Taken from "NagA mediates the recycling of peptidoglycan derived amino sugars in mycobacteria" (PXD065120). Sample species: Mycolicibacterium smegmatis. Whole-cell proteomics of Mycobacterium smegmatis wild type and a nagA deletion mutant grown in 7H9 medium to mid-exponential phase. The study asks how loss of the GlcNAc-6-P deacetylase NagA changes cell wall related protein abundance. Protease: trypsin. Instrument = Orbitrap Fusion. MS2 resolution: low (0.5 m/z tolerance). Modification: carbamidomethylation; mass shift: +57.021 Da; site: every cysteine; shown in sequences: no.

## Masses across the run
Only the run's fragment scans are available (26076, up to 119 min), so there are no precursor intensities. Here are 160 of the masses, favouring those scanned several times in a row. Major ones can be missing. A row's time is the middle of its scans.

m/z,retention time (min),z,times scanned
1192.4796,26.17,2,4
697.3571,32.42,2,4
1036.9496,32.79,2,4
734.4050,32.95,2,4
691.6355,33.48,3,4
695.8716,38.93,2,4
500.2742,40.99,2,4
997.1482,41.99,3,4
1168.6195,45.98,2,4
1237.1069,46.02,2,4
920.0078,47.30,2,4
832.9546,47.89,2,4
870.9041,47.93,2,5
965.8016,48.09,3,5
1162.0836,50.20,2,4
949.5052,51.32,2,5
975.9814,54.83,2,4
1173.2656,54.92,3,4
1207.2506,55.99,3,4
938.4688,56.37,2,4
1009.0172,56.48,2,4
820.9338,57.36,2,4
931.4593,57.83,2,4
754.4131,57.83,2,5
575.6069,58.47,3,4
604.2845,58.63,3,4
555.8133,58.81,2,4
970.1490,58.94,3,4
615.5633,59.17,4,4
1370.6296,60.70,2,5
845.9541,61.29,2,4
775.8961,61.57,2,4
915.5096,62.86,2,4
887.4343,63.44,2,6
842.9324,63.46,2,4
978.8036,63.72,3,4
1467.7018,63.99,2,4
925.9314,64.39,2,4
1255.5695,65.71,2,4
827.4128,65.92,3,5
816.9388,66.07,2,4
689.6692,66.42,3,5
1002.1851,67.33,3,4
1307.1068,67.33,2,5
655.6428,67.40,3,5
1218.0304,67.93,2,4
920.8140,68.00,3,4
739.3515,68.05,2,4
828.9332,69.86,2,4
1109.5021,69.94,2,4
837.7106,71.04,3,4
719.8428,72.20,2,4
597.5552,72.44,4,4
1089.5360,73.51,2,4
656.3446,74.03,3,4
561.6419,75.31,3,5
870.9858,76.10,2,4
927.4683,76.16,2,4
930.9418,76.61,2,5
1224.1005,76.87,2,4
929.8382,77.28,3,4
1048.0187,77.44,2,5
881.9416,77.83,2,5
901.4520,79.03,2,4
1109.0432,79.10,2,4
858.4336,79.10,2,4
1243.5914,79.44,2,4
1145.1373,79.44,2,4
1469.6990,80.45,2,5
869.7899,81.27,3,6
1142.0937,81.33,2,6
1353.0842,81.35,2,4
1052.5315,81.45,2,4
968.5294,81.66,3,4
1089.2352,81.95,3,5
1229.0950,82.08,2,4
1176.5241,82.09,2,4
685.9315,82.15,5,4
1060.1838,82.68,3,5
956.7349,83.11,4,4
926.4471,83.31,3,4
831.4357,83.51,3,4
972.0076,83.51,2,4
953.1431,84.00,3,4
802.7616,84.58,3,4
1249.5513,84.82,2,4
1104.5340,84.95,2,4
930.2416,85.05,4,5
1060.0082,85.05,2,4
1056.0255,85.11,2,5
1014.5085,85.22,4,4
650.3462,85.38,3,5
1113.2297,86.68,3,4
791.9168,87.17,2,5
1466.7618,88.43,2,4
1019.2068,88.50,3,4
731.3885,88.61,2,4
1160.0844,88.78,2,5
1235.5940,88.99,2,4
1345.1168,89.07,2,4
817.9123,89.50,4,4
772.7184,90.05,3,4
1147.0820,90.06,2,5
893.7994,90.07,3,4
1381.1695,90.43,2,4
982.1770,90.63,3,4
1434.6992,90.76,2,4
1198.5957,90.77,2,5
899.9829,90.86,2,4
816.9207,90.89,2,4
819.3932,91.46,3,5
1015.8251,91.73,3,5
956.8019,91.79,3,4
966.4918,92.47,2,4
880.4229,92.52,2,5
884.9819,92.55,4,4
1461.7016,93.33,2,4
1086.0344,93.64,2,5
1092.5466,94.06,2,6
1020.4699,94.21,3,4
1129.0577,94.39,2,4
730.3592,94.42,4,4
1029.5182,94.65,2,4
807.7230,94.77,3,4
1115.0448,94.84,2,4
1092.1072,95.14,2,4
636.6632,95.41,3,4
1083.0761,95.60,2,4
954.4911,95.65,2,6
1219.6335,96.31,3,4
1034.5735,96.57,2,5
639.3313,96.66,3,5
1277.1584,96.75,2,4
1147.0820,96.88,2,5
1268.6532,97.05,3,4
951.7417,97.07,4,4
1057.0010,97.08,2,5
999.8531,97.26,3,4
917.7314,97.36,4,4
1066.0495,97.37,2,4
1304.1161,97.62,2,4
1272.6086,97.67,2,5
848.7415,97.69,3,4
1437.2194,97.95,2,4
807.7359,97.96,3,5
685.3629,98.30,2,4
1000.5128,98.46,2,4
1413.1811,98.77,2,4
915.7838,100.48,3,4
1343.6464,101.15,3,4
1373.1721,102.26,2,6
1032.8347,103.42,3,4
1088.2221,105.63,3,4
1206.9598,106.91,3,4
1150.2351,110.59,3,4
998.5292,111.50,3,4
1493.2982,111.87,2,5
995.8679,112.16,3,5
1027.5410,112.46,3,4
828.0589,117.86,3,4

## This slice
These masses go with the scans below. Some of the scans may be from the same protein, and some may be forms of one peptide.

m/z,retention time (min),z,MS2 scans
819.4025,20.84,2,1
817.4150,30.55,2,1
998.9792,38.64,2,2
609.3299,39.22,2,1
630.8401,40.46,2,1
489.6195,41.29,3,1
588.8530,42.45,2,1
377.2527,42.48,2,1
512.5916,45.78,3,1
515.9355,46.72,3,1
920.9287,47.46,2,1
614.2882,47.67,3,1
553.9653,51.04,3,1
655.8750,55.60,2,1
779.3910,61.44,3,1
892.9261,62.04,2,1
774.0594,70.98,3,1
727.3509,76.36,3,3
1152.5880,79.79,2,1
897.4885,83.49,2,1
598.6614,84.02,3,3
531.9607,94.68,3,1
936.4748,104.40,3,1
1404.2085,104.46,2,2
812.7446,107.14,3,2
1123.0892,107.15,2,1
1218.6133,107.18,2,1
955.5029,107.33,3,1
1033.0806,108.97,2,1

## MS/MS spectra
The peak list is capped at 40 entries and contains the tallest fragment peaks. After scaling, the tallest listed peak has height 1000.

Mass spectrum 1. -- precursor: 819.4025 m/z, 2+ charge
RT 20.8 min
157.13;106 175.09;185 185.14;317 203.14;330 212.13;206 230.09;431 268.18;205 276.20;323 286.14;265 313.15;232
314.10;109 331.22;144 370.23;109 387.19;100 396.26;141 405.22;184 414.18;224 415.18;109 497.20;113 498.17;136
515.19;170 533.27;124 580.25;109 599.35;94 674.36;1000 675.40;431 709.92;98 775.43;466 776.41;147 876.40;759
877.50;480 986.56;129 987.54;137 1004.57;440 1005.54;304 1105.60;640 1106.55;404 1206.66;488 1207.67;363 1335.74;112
Fragment ions: [(405.22, "y(3) +ETR"), (674.36, "y(6) +PTA"), (775.43, "y(7) +T"), (876.40, "y(8) +T"), (1004.57, "y(9) +Q"), (1105.60, "y(10) +T"), (1206.66, "y(11) +T"), (203.14, "b(2) +TT"), (533.27, "b(5) +TQT"), (157.13, "y(1)-H2O"), (387.19, "y(3)-H2O"), (986.56, "y(9)-H2O"), (987.54, "y(9)-NH3"), (185.14, "b(2)-H2O"), (286.14, "b(3)-H2O"), (414.18, "b(4)-H2O"), (515.19, "b(5)-H2O"), (175.09, "a(2) or y(1)"), (276.20, "y(2) or a(3)"), (675.40, "y(6) isotope"), (776.41, "y(7) isotope"), (877.50, "y(8) isotope"), (1005.54, "y(9) isotope"), (1106.55, "y(10) isotope"), (1207.67, "y(11) isotope")]
Match: TTTQTTQTTPTAETR - 0.99
Protein: Ectoine hydroxylase (MSMEI_3808, I7GAT4)

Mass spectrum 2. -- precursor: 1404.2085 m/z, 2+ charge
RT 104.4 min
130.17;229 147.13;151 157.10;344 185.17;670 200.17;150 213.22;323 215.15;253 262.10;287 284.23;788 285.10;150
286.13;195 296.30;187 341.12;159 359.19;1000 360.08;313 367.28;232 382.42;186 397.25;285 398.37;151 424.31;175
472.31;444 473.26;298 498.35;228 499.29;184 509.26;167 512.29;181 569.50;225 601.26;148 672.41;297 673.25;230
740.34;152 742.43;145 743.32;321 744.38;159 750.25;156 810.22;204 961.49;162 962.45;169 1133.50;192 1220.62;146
Fragment ions: [(147.13, "y(1) +K"), (262.10, "y(2) +D"), (359.19, "y(3) +P"), (472.31, "y(4) +L"), (601.26, "y(5) +E"), (672.41, "y(6) +A"), (743.32, "y(7) +A"), (961.49, "y(9) +AF"), (1133.50, "y(11) +GD"), (1220.62, "y(12) +S"), (185.17, "b(2) +AI"), (284.23, "b(3) +V"), (397.25, "b(4) +L"), (498.35, "b(5) +T"), (740.34, "b(8) +GQG"), (130.17, "y(1)-NH3"), (341.12, "y(3)-H2O"), (157.10, "a(2)"), (360.08, "y(3) isotope"), (744.38, "y(7) isotope")]
Match: AIVLTGQGSVFSAGADLSGDAFAAELPDK - 0.99
Protein: Enoyl-CoA hydratase (MSMEG_5639, A0R3Y5)

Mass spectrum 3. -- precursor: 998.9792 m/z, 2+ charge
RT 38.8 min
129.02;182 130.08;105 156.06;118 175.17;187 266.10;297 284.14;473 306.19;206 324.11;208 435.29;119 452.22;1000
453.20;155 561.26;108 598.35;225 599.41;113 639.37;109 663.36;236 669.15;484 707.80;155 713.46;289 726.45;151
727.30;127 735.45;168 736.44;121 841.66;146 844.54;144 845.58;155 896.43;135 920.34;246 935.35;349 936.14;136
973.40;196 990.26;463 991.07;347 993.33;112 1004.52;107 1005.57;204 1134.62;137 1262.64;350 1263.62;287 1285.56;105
Fragment ions: [(284.14, "y(2) +HK"), (452.22, "y(4) +PA"), (735.45, "y(6) +PW"), (993.33, "y(8) +EE"), (598.35, "b(5)"), (713.46, "b(6) +D"), (841.66, "b(8) +GA"), (1004.52, "b(9) +Y"), (1262.64, "b(11) +EE"), (266.10, "y(2)-H2O"), (435.29, "y(4)-NH3"), (129.02, "a(1) or y(1)-H2O"), (990.26, "parent-H2O^2"), (453.20, "y(4) isotope"), (599.41, "b(5) isotope"), (1263.62, "b(11) isotope")]
Match: RVLNDDGAYEEPWPAHK - 0.90
Protein: Enoyl-CoA hydratase (MSMEG_5639, A0R3Y5)

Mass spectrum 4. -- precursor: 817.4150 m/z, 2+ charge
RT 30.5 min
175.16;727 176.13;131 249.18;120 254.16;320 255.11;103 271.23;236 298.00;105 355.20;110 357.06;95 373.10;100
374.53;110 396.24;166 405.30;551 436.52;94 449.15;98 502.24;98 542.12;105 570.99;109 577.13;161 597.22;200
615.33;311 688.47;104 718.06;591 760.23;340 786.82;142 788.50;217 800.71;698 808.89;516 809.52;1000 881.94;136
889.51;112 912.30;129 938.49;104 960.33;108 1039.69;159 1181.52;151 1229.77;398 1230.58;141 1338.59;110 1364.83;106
Fragment ions: [(175.16, "y(1) +R"), (405.30, "y(3) +VM"), (760.23, "y(12)^2"), (271.23, "b(2) +NR"), (1229.77, "b(10)"), (615.33, "b(10)^2"), (502.24, "y(4)-H2O"), (254.16, "b(2)-NH3"), (808.89, "parent-H2O^2"), (1230.58, "b(10) isotope")]
Match: NRHEHELVVDVMR - 0.99
Protein: isochorismate synthase (entC, I7G5C0)

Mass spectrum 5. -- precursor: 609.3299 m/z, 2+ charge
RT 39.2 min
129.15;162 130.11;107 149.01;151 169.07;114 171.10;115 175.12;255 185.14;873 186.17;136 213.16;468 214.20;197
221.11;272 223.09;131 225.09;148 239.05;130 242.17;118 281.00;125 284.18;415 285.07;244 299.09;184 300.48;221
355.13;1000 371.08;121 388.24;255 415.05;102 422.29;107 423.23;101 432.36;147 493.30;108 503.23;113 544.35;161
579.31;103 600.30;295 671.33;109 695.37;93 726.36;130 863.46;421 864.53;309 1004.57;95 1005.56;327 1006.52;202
Fragment ions: [(422.29, "y(4)"), (493.30, "y(5) +A"), (695.37, "y(7) +SD"), (863.46, "y(9) +PA"), (432.36, "y(9)^2"), (1005.56, "y(11) +AA"), (503.23, "y(11)^2"), (213.16, "b(2) +IV"), (284.18, "b(3) +A"), (355.13, "b(4) +A"), (129.15, "y(1)-H2O"), (185.14, "a(2)"), (600.30, "parent-H2O^2"), (1006.52, "y(11) isotope")]
Match: IVAAPASDAAGFK - 0.99
Protein: ATP synthase subunit alpha (atpA, A0R202)

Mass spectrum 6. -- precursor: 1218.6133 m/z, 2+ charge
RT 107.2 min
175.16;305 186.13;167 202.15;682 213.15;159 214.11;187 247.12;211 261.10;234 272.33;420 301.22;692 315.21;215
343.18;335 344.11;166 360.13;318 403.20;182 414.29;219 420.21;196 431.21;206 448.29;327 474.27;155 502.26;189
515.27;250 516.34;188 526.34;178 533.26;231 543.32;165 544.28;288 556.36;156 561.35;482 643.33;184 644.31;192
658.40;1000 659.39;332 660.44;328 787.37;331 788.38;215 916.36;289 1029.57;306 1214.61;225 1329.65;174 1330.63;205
Fragment ions: [(175.16, "y(1) +R"), (272.33, "y(2) +P"), (343.18, "y(3) +A"), (414.29, "y(4) +A"), (658.40, "y(6) +PF"), (787.37, "y(7) +E"), (916.36, "y(8) +E"), (1029.57, "y(9) +L"), (1214.61, "y(11) +NA"), (1329.65, "y(12) +D"), (202.15, "b(2) +SN"), (301.22, "b(3) +V"), (448.29, "b(4) +F"), (431.21, "b(4)-NH3"), (643.33, "b(6)-NH3"), (420.21, "a(4)"), (533.26, "a(5)"), (543.32, "b(5)-H2O or y(5)-H2O"), (544.28, "b(5)-NH3 or y(5)-NH3"), (561.35, "y(5) or b(5)"), (659.39, "y(6) isotope"), (788.38, "y(7) isotope")]
Match: SNVFLVFNSVDNALEEPFAAPR - 0.98
Protein: Ectoine hydroxylase (MSMEI_3808, I7GAT4)

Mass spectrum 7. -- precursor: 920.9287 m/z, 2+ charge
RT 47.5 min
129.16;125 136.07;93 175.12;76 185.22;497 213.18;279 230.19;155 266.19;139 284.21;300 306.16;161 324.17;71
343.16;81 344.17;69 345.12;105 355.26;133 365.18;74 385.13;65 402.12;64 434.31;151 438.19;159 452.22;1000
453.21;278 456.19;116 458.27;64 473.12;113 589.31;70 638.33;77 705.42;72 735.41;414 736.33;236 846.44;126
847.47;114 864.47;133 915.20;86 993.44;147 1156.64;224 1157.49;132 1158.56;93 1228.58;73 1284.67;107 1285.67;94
Compared with scan 3, this peptide measures about 156.10 Da lighter. Shared peaks include scan 3's y(2), y(4), y(6) and y(8).
Fragment ions: [(284.21, "y(2) +HK"), (355.26, "y(3) +A"), (452.22, "y(4) +P"), (638.33, "y(5) +W"), (735.41, "y(6) +P"), (864.47, "y(7) +E"), (993.44, "y(8) +E"), (1156.64, "y(9) +Y"), (1284.67, "y(11) +GA"), (213.18, "b(2) +VL"), (129.16, "y(1)-H2O"), (266.19, "y(2)-H2O"), (434.31, "y(4)-H2O"), (846.44, "y(7)-H2O"), (185.22, "a(2)"), (136.07, "imm. Y"), (453.21, "y(4) isotope"), (736.33, "y(6) isotope"), (1157.49, "y(9) isotope"), (1285.67, "y(11) isotope")]
Match: VLNDDGAYEEPWPAHK - 0.99
Protein: Enoyl-CoA hydratase (MSMEG_5639, A0R3Y5)

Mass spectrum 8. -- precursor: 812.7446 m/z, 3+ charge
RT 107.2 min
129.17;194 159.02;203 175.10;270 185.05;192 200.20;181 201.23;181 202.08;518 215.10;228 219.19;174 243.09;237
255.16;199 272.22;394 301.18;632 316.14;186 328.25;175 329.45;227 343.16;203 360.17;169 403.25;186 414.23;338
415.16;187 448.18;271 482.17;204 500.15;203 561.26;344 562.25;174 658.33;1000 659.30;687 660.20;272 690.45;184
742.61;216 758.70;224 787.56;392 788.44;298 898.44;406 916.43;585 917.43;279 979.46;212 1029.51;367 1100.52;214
The same neutral mass as scan 6, in a different charge state and at about the same time. Recurring here: that scan's y(1), y(2), y(3), y(4), y(6), y(7), y(8) and y(9).
Fragment ions: [(175.10, "y(1) +R"), (272.22, "y(2) +P"), (343.16, "y(3) +A"), (414.23, "y(4) +A"), (658.33, "y(6) +PF"), (787.56, "y(7) +E"), (916.43, "y(8) +E"), (1029.51, "y(9) +L"), (1100.52, "y(10) +A"), (758.70, "y(14)^2"), (202.08, "b(2) +SN"), (301.18, "b(3) +V"), (448.18, "b(4) +F"), (255.16, "y(2)-NH3"), (898.44, "y(8)-H2O"), (185.05, "b(2)-NH3"), (561.26, "y(5) or b(5)"), (917.43, "y(8) isotope")]
Match: SNVFLVFNSVDNALEEPFAAPR - 0.99
Protein: Ectoine hydroxylase (MSMEI_3808, I7GAT4)

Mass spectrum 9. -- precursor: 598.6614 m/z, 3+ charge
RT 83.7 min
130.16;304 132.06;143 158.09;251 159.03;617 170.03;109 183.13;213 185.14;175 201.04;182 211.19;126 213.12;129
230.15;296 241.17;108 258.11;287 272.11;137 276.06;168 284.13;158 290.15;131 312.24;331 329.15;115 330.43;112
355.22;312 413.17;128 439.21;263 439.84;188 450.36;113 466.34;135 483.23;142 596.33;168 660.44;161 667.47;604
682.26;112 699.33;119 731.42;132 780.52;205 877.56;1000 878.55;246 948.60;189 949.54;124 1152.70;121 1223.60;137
Fragment ions: [(355.22, "y(3) +HAK"), (483.23, "y(4) +Q"), (596.33, "y(5) +L"), (667.47, "y(6) +A"), (780.52, "y(7) +L"), (877.56, "y(8) +P"), (439.21, "y(8)^2"), (948.60, "y(9) +A"), (1152.70, "y(11) +GF"), (1223.60, "y(12) +A"), (258.11, "b(2) +WA"), (329.15, "b(3) +A"), (699.33, "b(7)"), (201.04, "y(2)-NH3"), (450.36, "b(9)-H2O^2"), (230.15, "a(2)"), (159.03, "imm. W"), (878.55, "y(8) isotope"), (949.54, "y(9) isotope")]
Match: WAAEIAGFAPLALQHAK - 0.99
Protein: Enoyl-CoA hydratase (MSMEG_5639, A0R3Y5)

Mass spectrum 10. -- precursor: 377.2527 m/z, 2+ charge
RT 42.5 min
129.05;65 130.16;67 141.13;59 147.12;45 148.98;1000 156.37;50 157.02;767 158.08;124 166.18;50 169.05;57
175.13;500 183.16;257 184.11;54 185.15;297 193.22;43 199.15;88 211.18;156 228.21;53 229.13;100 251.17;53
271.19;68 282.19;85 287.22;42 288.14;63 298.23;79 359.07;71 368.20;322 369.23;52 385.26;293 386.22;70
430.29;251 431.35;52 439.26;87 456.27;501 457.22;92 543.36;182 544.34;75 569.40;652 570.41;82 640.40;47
Fragment ions: [(175.13, "y(1) +R"), (288.14, "y(2) +L"), (385.26, "y(3) +P"), (456.27, "y(4) +A"), (229.13, "y(4)^2"), (569.40, "y(5) +I"), (185.15, "b(2) +AL"), (298.23, "b(3) +I"), (271.19, "y(2)-NH3"), (439.26, "y(4)-NH3"), (157.02, "a(2) or y(1)-H2O"), (368.20, "parent-H2O^2"), (386.22, "y(3) isotope"), (457.22, "y(4) isotope"), (570.41, "y(5) isotope")]
Match: ALIAPLR - 0.99
Protein: 3-oxosteroid 1-dehydrogenase (ksdD, A0R4S9)

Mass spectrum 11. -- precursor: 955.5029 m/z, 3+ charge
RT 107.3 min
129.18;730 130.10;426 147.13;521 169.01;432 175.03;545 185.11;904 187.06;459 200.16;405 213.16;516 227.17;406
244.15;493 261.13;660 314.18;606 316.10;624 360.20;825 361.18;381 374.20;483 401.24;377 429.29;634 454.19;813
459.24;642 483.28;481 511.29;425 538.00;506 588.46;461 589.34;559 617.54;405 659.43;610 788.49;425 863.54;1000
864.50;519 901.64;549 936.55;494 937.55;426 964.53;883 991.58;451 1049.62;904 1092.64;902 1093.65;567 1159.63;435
Fragment ions: [(175.03, "y(1) +R"), (374.20, "y(4) +AGA"), (588.46, "y(6) +TI"), (659.43, "y(7) +A"), (863.54, "y(9) +GF"), (964.53, "y(10) +T"), (1092.64, "y(11) +Q"), (589.34, "b(6)"), (1093.65, "y(11) isotope")]
Match: SAPSFVFAGPSGVLIGEGVQTGFATIAGAR - 0.90
Protein: isochorismate synthase (entC, I7G5C0)

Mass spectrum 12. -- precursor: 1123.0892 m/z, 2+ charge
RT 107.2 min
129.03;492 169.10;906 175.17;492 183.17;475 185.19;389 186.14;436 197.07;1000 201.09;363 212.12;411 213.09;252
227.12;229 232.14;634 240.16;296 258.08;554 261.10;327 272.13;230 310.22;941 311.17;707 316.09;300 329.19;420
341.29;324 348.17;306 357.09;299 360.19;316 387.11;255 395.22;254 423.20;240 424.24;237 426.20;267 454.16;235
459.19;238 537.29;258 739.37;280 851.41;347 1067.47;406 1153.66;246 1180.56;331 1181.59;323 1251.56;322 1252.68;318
Fragment ions: [(175.17, "y(1) +R"), (232.14, "y(2) +G"), (851.41, "y(7)"), (1067.47, "y(9) +TD"), (1180.56, "y(10) +L"), (1251.56, "y(11) +A"), (201.09, "b(2) +EA"), (258.08, "b(3) +G"), (357.09, "b(4) +V"), (454.16, "b(5) +P"), (459.19, "y(4)-NH3"), (240.16, "b(3)-H2O"), (426.20, "a(5)"), (329.19, "a(4) or y(3)-H2O"), (1252.68, "y(11) isotope")]
Match: EAGVPVLLNTALTDLYVEDGR - 0.99
Protein: 3-oxosteroid 1-dehydrogenase (ksdD, A0R4S9)

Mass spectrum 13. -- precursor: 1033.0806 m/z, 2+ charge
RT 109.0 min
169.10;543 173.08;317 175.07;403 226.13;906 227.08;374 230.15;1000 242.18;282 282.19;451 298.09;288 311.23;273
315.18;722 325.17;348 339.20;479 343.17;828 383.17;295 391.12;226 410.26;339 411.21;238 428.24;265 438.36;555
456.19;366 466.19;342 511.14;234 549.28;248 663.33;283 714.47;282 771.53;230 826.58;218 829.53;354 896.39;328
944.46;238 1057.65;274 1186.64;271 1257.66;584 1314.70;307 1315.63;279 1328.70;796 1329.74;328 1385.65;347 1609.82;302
Fragment ions: [(175.07, "y(1) +R"), (714.47, "y(6)"), (829.53, "y(7) +D"), (944.46, "y(8) +D"), (1057.65, "y(9) +L"), (1186.64, "y(10) +E"), (1257.66, "y(11) +A"), (1328.70, "y(12) +A"), (1609.82, "y(15) +PAI"), (173.08, "b(2) +TA"), (230.15, "b(3) +G"), (343.17, "b(4) +L"), (456.19, "b(5) +L"), (325.17, "b(4)-H2O"), (438.36, "b(5)-H2O"), (315.18, "a(4)"), (428.24, "a(5)"), (1329.74, "y(12) isotope")]
Match: TAGLLPAIAAELDDEILLAR - 0.99
Protein: Glycerol kinase (glpK, A0R726)

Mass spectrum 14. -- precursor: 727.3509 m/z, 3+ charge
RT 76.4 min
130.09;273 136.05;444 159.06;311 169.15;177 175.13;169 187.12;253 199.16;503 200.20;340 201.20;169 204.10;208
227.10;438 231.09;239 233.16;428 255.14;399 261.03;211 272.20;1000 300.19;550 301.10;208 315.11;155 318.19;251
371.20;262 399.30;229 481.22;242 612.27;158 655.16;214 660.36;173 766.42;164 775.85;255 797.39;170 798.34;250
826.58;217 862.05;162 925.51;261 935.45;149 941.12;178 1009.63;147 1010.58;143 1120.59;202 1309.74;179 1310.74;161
Fragment ions: [(204.10, "y(2) +GK"), (318.19, "y(3) +N"), (481.22, "y(4) +Y"), (612.27, "y(5) +M"), (798.34, "y(6) +W"), (935.45, "y(7) +H"), (1120.59, "y(9) +GQ"), (941.12, "y(17)^2"), (300.19, "b(2) +WL"), (371.20, "b(3) +A"), (130.09, "y(1)-NH3"), (187.12, "y(2)-NH3"), (766.42, "y(14)-H2O^2"), (272.20, "a(2)"), (775.85, "y(14)^2 or b(14)-H2O^2"), (136.05, "imm. Y"), (159.06, "imm. W")]
Match: WLAPYTGSAIGQHWMYNGK - 0.99
Protein: ATP synthase subunit alpha (atpA, A0R202)

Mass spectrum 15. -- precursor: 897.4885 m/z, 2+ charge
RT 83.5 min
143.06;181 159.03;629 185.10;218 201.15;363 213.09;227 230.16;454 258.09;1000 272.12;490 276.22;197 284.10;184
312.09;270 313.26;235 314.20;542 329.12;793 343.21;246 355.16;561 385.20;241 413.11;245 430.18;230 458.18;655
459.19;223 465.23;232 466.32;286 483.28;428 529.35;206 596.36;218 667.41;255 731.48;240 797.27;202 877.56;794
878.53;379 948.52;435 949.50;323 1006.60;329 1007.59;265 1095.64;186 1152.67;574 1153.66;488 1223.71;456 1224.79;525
Same neutral mass as scan 9, at another charge and at about the same time. The peaks in common include that scan's y(3), y(4), y(5), y(6), y(8), y(9), y(11) and y(12).
Fragment ions: [(355.16, "y(3) +HAK"), (483.28, "y(4) +Q"), (596.36, "y(5) +L"), (667.41, "y(6) +A"), (877.56, "y(8) +PL"), (948.52, "y(9) +A"), (1095.64, "y(10) +F"), (1152.67, "y(11) +G"), (1223.71, "y(12) +A"), (258.09, "b(2) +WA"), (329.12, "b(3) +A"), (458.18, "b(4) +E"), (201.15, "y(2)-NH3"), (465.23, "y(4)-H2O"), (312.09, "b(3)-NH3"), (230.16, "a(2)"), (430.18, "a(4)"), (459.19, "b(4) isotope"), (878.53, "y(8) isotope"), (949.50, "y(9) isotope"), (1153.66, "y(11) isotope")]
Match: WAAEIAGFAPLALQHAK - 0.99
Protein: Enoyl-CoA hydratase (MSMEG_5639, A0R3Y5)

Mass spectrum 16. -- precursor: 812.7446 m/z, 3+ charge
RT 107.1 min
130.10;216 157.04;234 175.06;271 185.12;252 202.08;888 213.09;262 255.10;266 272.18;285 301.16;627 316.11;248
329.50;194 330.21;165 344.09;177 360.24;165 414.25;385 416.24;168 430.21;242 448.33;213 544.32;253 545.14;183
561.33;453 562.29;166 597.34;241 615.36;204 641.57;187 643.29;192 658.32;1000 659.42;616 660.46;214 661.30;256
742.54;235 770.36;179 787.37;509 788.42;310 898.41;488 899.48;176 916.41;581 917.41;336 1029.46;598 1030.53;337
Same precursor as scan 8 and at about the same time. Recurring here: that scan's b(4), y(1), y(2), y(4), y(6), y(7), y(8) and y(9).
Fragment ions: [(175.06, "y(1) +R"), (272.18, "y(2) +P"), (414.25, "y(4) +AA"), (658.32, "y(6) +PF"), (787.37, "y(7) +E"), (916.41, "y(8) +E"), (1029.46, "y(9) +L"), (202.08, "b(2) +SN"), (301.16, "b(3) +V"), (448.33, "b(4) +F"), (157.04, "y(1)-H2O"), (255.10, "y(2)-NH3"), (770.36, "y(7)-NH3"), (898.41, "y(8)-H2O"), (185.12, "b(2)-NH3"), (430.21, "b(4)-H2O"), (643.29, "b(6)-NH3"), (544.32, "b(5)-NH3 or y(5)-NH3"), (561.33, "y(5) or b(5)"), (788.42, "y(7) isotope"), (899.48, "y(8)-H2O isotope"), (917.41, "y(8) isotope"), (1030.53, "y(9) isotope")]
Match: SNVFLVFNSVDNALEEPFAAPR - 0.99
Protein: Ectoine hydroxylase (MSMEI_3808, I7GAT4)

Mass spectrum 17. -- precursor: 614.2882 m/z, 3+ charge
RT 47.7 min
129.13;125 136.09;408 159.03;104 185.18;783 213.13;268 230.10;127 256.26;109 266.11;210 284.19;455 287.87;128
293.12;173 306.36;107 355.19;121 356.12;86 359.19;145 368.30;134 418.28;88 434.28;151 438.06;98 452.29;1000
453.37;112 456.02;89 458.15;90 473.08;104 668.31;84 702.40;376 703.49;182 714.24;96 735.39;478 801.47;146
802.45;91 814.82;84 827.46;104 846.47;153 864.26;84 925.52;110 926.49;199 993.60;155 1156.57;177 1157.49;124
The same neutral mass as scan 7, in a different charge state and at about the same time. The peaks in common include scan 7's b(2), y(2), y(3), y(4), y(6), y(8) and y(9).
Fragment ions: [(284.19, "y(2) +HK"), (355.19, "y(3) +A"), (452.29, "y(4) +P"), (735.39, "y(6) +PW"), (368.30, "y(6)^2"), (993.60, "y(8) +EE"), (1156.57, "y(9) +Y"), (814.82, "y(14)^2"), (213.13, "b(2) +VL"), (129.13, "y(1)-H2O"), (266.11, "y(2)-H2O"), (434.28, "y(4)-H2O"), (846.47, "y(7)-H2O"), (668.31, "b(7)-NH3"), (185.18, "a(2)"), (136.09, "imm. Y"), (159.03, "imm. W"), (453.37, "y(4) isotope"), (1157.49, "y(9) isotope")]
Match: VLNDDGAYEEPWPAHK - 0.99
Protein: Enoyl-CoA hydratase (MSMEG_5639, A0R3Y5)

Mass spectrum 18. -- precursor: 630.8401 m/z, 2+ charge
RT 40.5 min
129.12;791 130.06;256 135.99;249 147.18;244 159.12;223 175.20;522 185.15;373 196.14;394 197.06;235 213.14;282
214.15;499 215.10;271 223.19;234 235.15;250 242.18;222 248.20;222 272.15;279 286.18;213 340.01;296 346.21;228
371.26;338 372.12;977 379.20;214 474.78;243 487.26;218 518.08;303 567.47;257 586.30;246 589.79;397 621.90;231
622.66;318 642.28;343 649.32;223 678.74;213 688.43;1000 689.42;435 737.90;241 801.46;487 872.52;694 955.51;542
Fragment ions: [(175.20, "y(1) +R"), (688.43, "y(6)"), (801.46, "y(7) +L"), (872.52, "y(8) +A"), (242.18, "b(2) +QI"), (286.18, "y(2)-NH3"), (371.26, "b(3)-H2O"), (372.12, "b(3)-NH3"), (214.15, "a(2)"), (621.90, "parent-H2O^2"), (622.66, "parent-NH3^2"), (689.42, "y(6) isotope")]
Match: QIM(+15.99)ALGITNQR - 0.99
Protein: Glycerol kinase (glpK, A0R726)

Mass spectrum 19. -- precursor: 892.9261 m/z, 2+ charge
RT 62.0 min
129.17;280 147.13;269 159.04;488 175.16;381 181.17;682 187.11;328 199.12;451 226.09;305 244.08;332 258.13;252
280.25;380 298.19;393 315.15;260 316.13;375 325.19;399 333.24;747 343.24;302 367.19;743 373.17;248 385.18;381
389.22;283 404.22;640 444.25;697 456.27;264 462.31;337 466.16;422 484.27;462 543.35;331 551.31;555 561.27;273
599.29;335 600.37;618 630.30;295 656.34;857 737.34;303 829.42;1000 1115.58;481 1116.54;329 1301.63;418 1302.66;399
Fragment ions: [(147.13, "y(1) +K"), (389.22, "y(3) +NQ"), (599.29, "y(5) +PL"), (656.34, "y(6) +G"), (1115.58, "y(11)"), (1301.63, "y(12) +W"), (187.11, "b(2) +AD"), (385.18, "b(4) +PT"), (484.27, "b(5) +V"), (129.17, "y(1)-H2O"), (258.13, "y(2)-NH3"), (367.19, "b(4)-H2O"), (466.16, "b(5)-H2O"), (456.27, "a(5)"), (1116.54, "y(11) isotope"), (1302.66, "y(12) isotope")]
Match: ADPTVWGSEADGPLNQK - 0.99
Protein: Ectoine hydroxylase (MSMEI_3808, I7GAT4)

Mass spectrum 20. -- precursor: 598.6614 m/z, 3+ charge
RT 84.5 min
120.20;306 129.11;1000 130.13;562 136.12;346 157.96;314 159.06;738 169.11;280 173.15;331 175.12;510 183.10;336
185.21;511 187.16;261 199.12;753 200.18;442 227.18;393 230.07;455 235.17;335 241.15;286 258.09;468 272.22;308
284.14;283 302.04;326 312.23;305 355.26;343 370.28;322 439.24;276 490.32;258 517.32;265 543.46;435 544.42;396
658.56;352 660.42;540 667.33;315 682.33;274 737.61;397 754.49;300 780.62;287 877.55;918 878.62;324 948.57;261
Same precursor as scan 9. Shared peaks include scan 9's b(2), y(3), y(6), y(8), y(8)^2 and y(9).
Fragment ions: [(355.26, "y(3) +HAK"), (667.33, "y(6) +ALQ"), (877.55, "y(8) +PL"), (439.24, "y(8)^2"), (948.57, "y(9) +A"), (258.09, "b(2) +WA"), (129.11, "y(1)-H2O"), (682.33, "b(7)-NH3"), (230.07, "a(2)"), (780.62, "y(7) or b(15)-NH3^2"), (120.20, "imm. F"), (159.06, "imm. W"), (878.62, "y(8) isotope")]
Match: WAAEIAGFAPLALQHAK - 0.90
Protein: Enoyl-CoA hydratase (MSMEG_5639, A0R3Y5)

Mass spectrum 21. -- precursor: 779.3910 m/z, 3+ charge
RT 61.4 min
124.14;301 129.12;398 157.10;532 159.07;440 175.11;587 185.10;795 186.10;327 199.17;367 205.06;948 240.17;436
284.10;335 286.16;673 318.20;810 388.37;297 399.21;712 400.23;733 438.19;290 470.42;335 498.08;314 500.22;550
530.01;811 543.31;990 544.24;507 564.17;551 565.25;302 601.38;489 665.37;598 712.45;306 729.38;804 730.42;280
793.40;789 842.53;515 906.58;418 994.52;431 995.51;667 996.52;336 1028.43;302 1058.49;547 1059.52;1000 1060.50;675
Fragment ions: [(175.11, "y(1) +R"), (564.17, "y(5)"), (665.37, "y(6) +T"), (793.40, "y(7) +Q"), (906.58, "y(8) +L"), (205.06, "b(2) +GM(+15.99)"), (318.20, "b(3) +L"), (1058.49, "b(10)"), (530.01, "b(10)^2"), (157.10, "y(1)-H2O"), (388.37, "y(7)-H2O^2")]
Match: GM(+15.99)LLAAEKLDAETALQTGM(+15.99)ANR - 0.90
Protein: Enoyl-CoA hydratase (MSMEG_5639, A0R3Y5)

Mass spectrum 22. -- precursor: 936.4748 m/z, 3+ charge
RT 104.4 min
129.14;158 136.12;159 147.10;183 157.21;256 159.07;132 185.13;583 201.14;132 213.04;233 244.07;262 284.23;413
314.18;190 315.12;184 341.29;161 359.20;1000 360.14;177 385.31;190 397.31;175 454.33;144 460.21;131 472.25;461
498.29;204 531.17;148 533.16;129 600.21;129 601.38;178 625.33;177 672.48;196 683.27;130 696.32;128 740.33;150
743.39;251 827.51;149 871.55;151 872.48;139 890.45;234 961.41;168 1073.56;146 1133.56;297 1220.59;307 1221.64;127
Same neutral mass as scan 2, in a different charge state and at about the same time. Shared peaks include scan 2's y(3), y(4), y(5), y(6), y(7), y(9), y(11) and y(12).
Fragment ions: [(147.10, "y(1) +K"), (359.20, "y(3) +PD"), (472.25, "y(4) +L"), (601.38, "y(5) +E"), (672.48, "y(6) +A"), (743.39, "y(7) +A"), (890.45, "y(8) +F"), (961.41, "y(9) +A"), (1133.56, "y(11) +GD"), (1220.59, "y(12) +S"), (185.13, "b(2) +AI"), (284.23, "b(3) +V"), (397.31, "b(4) +L"), (498.29, "b(5) +T"), (683.27, "b(7) +GQ"), (740.33, "b(8) +G"), (827.51, "b(9) +S"), (1073.56, "b(11) +VF"), (129.14, "y(1)-H2O"), (244.07, "y(2)-H2O"), (454.33, "y(4)-H2O"), (157.21, "a(2)"), (360.14, "y(3) isotope"), (1221.64, "y(12) isotope")]
Match: AIVLTGQGSVFSAGADLSGDAFAAELPDK - 0.99
Protein: Enoyl-CoA hydratase (MSMEG_5639, A0R3Y5)

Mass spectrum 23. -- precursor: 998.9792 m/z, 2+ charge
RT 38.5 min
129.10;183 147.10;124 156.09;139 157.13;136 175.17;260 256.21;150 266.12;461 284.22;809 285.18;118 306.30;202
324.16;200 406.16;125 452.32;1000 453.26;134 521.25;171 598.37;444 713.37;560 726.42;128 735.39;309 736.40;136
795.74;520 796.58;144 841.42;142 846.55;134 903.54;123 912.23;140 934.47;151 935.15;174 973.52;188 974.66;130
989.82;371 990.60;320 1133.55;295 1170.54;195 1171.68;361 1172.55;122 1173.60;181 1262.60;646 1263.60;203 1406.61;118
The same precursor as scan 3 and at about the same time. Shared peaks include scan 3's b(5), b(6), b(8), b(11), y(2), y(4) and y(6).
Fragment ions: [(147.10, "y(1) +K"), (284.22, "y(2) +H"), (452.32, "y(4) +PA"), (735.39, "y(6) +PW"), (256.21, "b(2) +RV"), (598.37, "b(5) +LND"), (713.37, "b(6) +D"), (841.42, "b(8) +GA"), (1133.55, "b(10) +YE"), (1262.60, "b(11) +E"), (266.12, "y(2)-H2O"), (846.55, "y(7)-H2O"), (129.10, "a(1) or y(1)-H2O"), (989.82, "parent-H2O^2"), (453.26, "y(4) isotope"), (736.40, "y(6) isotope"), (1263.60, "b(11) isotope")]
Match: RVLNDDGAYEEPWPAHK - 0.99
Protein: Enoyl-CoA hydratase (MSMEG_5639, A0R3Y5)

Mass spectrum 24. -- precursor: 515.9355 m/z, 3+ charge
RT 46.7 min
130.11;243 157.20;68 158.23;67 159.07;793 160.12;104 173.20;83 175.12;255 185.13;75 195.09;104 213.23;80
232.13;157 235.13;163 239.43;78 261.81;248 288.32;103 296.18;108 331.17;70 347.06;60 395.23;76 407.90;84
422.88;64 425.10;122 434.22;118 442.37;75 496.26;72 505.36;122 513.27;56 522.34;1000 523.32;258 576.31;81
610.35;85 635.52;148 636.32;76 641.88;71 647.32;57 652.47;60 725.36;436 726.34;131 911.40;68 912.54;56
Fragment ions: [(175.12, "y(1) +R"), (288.32, "y(2) +L"), (213.23, "y(3)^2 +H"), (522.34, "y(4) +P"), (261.81, "y(4)^2"), (635.52, "y(5) +L"), (576.31, "y(9)^2"), (195.09, "b(2) +HG"), (296.18, "b(3) +T"), (395.23, "b(4) +V"), (496.26, "b(5) +T"), (610.35, "b(6) +N"), (725.36, "b(7) +D"), (911.40, "b(8) +W"), (157.20, "y(1)-H2O"), (505.36, "y(4)-NH3"), (159.07, "imm. W"), (523.32, "y(4) isotope"), (726.34, "b(7) isotope")]
Match: HGTVTNDWLPHLR - 0.99
Protein: Ectoine hydroxylase (MSMEI_3808, I7GAT4)

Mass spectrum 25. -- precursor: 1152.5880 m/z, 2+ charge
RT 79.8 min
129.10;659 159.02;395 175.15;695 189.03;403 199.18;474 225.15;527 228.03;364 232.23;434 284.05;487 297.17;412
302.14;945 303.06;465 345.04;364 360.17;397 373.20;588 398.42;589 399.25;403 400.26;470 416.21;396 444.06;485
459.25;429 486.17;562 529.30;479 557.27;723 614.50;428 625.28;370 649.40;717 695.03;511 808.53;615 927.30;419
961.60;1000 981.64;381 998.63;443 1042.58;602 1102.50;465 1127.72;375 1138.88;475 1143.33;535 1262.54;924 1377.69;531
Fragment ions: [(175.15, "y(1) +R"), (360.17, "y(3) +AN"), (649.40, "y(6) +TGM"), (961.60, "y(9) +ALQ"), (1262.54, "y(12) +AET"), (1377.69, "y(13) +D"), (189.03, "b(2) +GM"), (302.14, "b(3) +L"), (486.17, "b(5) +LA"), (557.27, "b(6) +A"), (1042.58, "b(10)"), (1143.33, "parent-H2O^2")]
Match: GMLLAAEKLDAETALQTGMANR - 0.90
Protein: Enoyl-CoA hydratase (MSMEG_5639, A0R3Y5)

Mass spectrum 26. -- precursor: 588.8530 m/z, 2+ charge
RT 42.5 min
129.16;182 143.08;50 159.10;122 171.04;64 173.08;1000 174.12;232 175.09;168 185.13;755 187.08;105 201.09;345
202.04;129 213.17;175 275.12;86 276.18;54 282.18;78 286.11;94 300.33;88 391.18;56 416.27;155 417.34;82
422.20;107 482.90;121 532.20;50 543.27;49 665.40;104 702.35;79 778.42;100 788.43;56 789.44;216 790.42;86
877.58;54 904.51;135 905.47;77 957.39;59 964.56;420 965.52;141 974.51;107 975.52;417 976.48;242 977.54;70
Fragment ions: [(275.12, "y(2) +KK"), (422.20, "y(3) +F"), (665.40, "y(5) +NE"), (778.42, "y(6) +I"), (877.58, "y(7) +V"), (964.56, "y(8) +S"), (482.90, "y(8)^2"), (532.20, "y(9)^2 +V"), (213.17, "b(2) +LV"), (300.33, "b(3) +S"), (129.16, "y(1)-H2O"), (282.18, "b(3)-H2O"), (185.13, "a(2)"), (965.52, "y(8) isotope")]
Match: LVSVINEFKK - 0.99
Protein: ATP synthase subunit alpha (atpA, A0R202)

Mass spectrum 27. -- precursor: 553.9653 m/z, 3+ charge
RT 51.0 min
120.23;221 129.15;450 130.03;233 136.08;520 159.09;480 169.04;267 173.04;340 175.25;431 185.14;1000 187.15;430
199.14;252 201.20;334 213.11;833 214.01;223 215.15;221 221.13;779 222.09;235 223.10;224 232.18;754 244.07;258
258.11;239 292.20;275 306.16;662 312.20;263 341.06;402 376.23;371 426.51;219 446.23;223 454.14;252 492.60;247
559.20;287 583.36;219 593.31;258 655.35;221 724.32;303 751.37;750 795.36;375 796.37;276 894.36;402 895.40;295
Fragment ions: [(175.25, "y(1) +R"), (232.18, "y(2) +G"), (446.23, "y(4) +VD"), (583.36, "y(5) +H"), (292.20, "y(5)^2"), (751.37, "y(7) +PA"), (376.23, "y(7)^2"), (454.14, "y(9)^2 +GV"), (312.20, "b(3) +VPD"), (169.04, "a(2)")]
Match: VPDQLISGVPAHVDGR - 0.90
Protein: KsdD-like steroid dehydrogenase MSMEG_5835 (MSMEG_5835, A0R4H4)

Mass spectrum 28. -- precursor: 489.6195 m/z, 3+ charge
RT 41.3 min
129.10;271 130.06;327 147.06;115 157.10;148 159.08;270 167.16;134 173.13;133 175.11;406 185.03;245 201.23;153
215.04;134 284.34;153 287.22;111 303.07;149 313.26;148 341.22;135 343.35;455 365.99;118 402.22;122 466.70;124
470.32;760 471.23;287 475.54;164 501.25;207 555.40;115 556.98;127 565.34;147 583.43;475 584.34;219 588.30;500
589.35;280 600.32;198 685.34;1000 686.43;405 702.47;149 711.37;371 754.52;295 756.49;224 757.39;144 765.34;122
Fragment ions: [(175.11, "y(1) +R"), (303.07, "y(2) +Q"), (402.22, "y(3) +V"), (501.25, "y(4) +V"), (588.30, "y(5) +S"), (685.34, "y(6) +P"), (343.35, "y(6)^2"), (756.49, "y(7) +A"), (341.22, "b(3) +RAL"), (470.32, "b(4) +E"), (711.37, "b(6) +LQ"), (157.10, "y(1)-H2O"), (565.34, "b(5)-H2O"), (129.10, "a(1)"), (313.26, "a(3)"), (471.23, "b(4) isotope"), (686.43, "y(6) isotope")]
Match: RALELQAPSVVQR - 0.99
Protein: ATP synthase subunit alpha (atpA, A0R202)

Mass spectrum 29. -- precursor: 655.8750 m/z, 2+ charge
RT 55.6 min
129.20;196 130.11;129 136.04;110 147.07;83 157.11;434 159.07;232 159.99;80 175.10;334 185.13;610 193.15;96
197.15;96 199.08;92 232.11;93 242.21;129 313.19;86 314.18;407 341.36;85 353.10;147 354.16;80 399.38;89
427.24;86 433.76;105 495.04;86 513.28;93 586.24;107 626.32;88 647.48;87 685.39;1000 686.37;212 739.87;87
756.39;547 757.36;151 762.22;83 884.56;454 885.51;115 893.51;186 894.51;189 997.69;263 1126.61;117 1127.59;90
Compared with scan 28, the neutral mass is about 156.10 Da lighter. Shared peaks include that scan's y(1), y(6) and y(7). Shifted by that mass: scan 28's b(3) to 185.13 (b(2) here), b(4) to 314.18 (b(3) here).
Fragment ions: [(175.10, "y(1) +R"), (685.39, "y(6)"), (756.39, "y(7) +A"), (884.56, "y(8) +Q"), (997.69, "y(9) +L"), (1126.61, "y(10) +E"), (185.13, "b(2) +AL"), (314.18, "b(3) +E"), (427.24, "b(4) +L"), (626.32, "b(6) +QA"), (433.76, "y(8)-H2O^2"), (157.11, "a(2)"), (686.37, "y(6) isotope"), (757.36, "y(7) isotope"), (885.51, "y(8) isotope"), (1127.59, "y(10) isotope")]
Match: ALELQAPSVVQR - 0.99
Protein: ATP synthase subunit alpha (atpA, A0R202)

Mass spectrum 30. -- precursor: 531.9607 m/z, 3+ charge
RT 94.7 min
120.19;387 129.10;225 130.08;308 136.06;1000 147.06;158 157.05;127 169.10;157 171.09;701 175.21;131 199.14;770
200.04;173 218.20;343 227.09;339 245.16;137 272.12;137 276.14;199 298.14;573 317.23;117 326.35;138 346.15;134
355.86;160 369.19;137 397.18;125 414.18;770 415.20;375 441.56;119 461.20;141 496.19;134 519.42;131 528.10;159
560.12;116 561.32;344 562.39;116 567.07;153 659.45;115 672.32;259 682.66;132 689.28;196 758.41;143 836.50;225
Fragment ions: [(147.06, "y(1) +K"), (218.20, "y(2) +A"), (317.23, "y(3) +V"), (414.18, "y(4) +P"), (561.32, "y(5) +F"), (689.28, "y(6) +Q"), (836.50, "y(7) +F"), (199.14, "b(2) +VV"), (298.14, "b(3) +V"), (758.41, "b(7)"), (129.10, "y(1)-H2O"), (397.18, "y(4)-NH3"), (672.32, "y(6)-NH3"), (171.09, "a(2)"), (120.19, "imm. F"), (136.06, "imm. Y"), (562.39, "y(5) isotope")]
Match: VVVPEAYFQFPVAK - 0.99
Protein: Enoyl-CoA hydratase (MSMEG_5639, A0R3Y5)

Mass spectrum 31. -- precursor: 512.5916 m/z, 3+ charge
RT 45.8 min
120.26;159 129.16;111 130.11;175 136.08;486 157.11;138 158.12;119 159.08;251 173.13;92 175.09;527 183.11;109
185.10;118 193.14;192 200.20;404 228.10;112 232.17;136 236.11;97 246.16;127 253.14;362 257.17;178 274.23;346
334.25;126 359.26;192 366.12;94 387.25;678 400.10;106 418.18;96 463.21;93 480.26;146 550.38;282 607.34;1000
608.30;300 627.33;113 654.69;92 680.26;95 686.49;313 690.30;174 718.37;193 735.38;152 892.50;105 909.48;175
Fragment ions: [(175.09, "y(1) +R"), (274.23, "y(2) +V"), (387.25, "y(3) +L"), (550.38, "y(4) +Y"), (607.34, "y(5) +G"), (735.38, "y(6) +Q"), (909.48, "y(8) +SS"), (654.69, "y(11)^2 +DHF"), (228.10, "b(2) +NL"), (480.26, "b(4) +DH"), (627.33, "b(5) +F"), (157.11, "y(1)-H2O"), (257.17, "y(2)-NH3"), (718.37, "y(6)-NH3"), (463.21, "b(4)-NH3"), (200.20, "a(2)"), (136.08, "imm. Y"), (608.30, "y(5) isotope")]
Match: NLDHFSSQGYLVR - 0.99
Protein: Ectoine hydroxylase (MSMEI_3808, I7GAT4)

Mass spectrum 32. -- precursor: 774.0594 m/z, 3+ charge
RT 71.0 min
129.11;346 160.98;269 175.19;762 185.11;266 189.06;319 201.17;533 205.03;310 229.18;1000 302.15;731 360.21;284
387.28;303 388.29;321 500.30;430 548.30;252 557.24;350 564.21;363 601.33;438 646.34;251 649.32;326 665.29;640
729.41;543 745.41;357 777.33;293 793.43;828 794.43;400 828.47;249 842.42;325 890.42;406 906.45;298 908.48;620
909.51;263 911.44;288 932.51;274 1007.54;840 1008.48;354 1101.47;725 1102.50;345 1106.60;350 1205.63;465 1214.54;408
Compared with scan 21, this peptide measures about 15.99 Da lighter. Shared peaks include that scan's y(1), y(5), y(6), y(7) and y(8). Moved by the same mass: scan 21's b(2) to 189.06, b(3) to 302.15.
Fragment ions: [(175.19, "y(1) +R"), (360.21, "y(3) +AN"), (564.21, "y(5) +GM(+15.99)"), (665.29, "y(6) +T"), (793.43, "y(7) +Q"), (906.45, "y(8) +L"), (189.06, "b(2) +GM"), (302.15, "b(3) +L"), (828.47, "b(16)^2"), (548.30, "b(11)-H2O^2"), (160.98, "a(2)"), (557.24, "b(6) or b(11)^2"), (794.43, "y(7) isotope")]
Match: GMLLAAEKLDAETALQTGM(+15.99)ANR - 0.90
Protein: Enoyl-CoA hydratase (MSMEG_5639, A0R3Y5)

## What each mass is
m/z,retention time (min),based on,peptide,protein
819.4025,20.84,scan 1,TTTQTTQTTPTAETR,Ectoine hydroxylase (I7GAT4)
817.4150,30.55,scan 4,NRHEHELVVDVMR,entC
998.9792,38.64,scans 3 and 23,RVLNDDGAYEEPWPAHK,Enoyl-CoA hydratase (A0R3Y5)
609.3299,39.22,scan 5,IVAAPASDAAGFK,atpA
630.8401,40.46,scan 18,QIM(+15.99)ALGITNQR,glpK
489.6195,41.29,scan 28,RALELQAPSVVQR,atpA
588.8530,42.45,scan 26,LVSVINEFKK,atpA
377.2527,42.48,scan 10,ALIAPLR,ksdD
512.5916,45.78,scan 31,NLDHFSSQGYLVR,Ectoine hydroxylase (I7GAT4)
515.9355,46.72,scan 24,HGTVTNDWLPHLR,Ectoine hydroxylase (I7GAT4)
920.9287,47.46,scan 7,VLNDDGAYEEPWPAHK,Enoyl-CoA hydratase (A0R3Y5)
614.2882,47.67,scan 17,VLNDDGAYEEPWPAHK,Enoyl-CoA hydratase (A0R3Y5)
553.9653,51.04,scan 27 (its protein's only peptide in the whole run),VPDQLISGVPAHVDGR,MSMEG_5835 (rests on one peptide)
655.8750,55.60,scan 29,ALELQAPSVVQR,atpA
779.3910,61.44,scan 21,GM(+15.99)LLAAEKLDAETALQTGM(+15.99)ANR,Enoyl-CoA hydratase (A0R3Y5)
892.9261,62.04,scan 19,ADPTVWGSEADGPLNQK,Ectoine hydroxylase (I7GAT4)
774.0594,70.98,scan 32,GMLLAAEKLDAETALQTGM(+15.99)ANR,Enoyl-CoA hydratase (A0R3Y5)
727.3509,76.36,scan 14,WLAPYTGSAIGQHWMYNGK,atpA
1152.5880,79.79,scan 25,GMLLAAEKLDAETALQTGMANR,Enoyl-CoA hydratase (A0R3Y5)
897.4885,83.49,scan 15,WAAEIAGFAPLALQHAK,Enoyl-CoA hydratase (A0R3Y5)
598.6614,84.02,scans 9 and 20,WAAEIAGFAPLALQHAK,Enoyl-CoA hydratase (A0R3Y5)
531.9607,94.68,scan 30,VVVPEAYFQFPVAK,Enoyl-CoA hydratase (A0R3Y5)
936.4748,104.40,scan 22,AIVLTGQGSVFSAGADLSGDAFAAELPDK,Enoyl-CoA hydratase (A0R3Y5)
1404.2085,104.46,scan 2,AIVLTGQGSVFSAGADLSGDAFAAELPDK,Enoyl-CoA hydratase (A0R3Y5)
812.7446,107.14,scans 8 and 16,SNVFLVFNSVDNALEEPFAAPR,Ectoine hydroxylase (I7GAT4)
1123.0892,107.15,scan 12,EAGVPVLLNTALTDLYVEDGR,ksdD
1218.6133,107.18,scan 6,SNVFLVFNSVDNALEEPFAAPR,Ectoine hydroxylase (I7GAT4)
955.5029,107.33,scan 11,SAPSFVFAGPSGVLIGEGVQTGFATIAGAR,entC
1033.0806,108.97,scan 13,TAGLLPAIAAELDDEILLAR,glpK

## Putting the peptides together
- Scans 1, 6, 8, 16, 19, 24 and 31: 5 peptides of Ectoine hydroxylase (MSMEI_3808, I7GAT4). These scans cover residues 2-16, 34-76 and 269-290 of its 305 residues.
- Scans 2, 3, 7, 9, 15, 17, 20, 21, 22, 23, 25, 30 and 32: 6 peptides of Enoyl-CoA hydratase (MSMEG_5639, A0R3Y5). These scans cover residues 46-74, 112-125, 149-170 and 180-213 of its 243 residues.
- Scans 4 and 11: 2 peptides of isochorismate synthase (entC, I7G5C0). These scans cover residues 6-35 and 212-224 of its 367 residues.
- Scans 5, 14, 26, 28 and 29: 5 peptides of ATP synthase subunit alpha (atpA, A0R202). These scans cover residues 130-142, 234-265 and 500-509 of its 548 residues.
- Scans 10 and 12: 2 peptides of 3-oxosteroid 1-dehydrogenase (ksdD, A0R4S9). These scans cover residues 210-216 and 221-241 of its 569 residues.
- Scans 13 and 18: 2 peptides of Glycerol kinase (glpK, A0R726). These scans cover residues 73-83 and 108-127 of its 505 residues.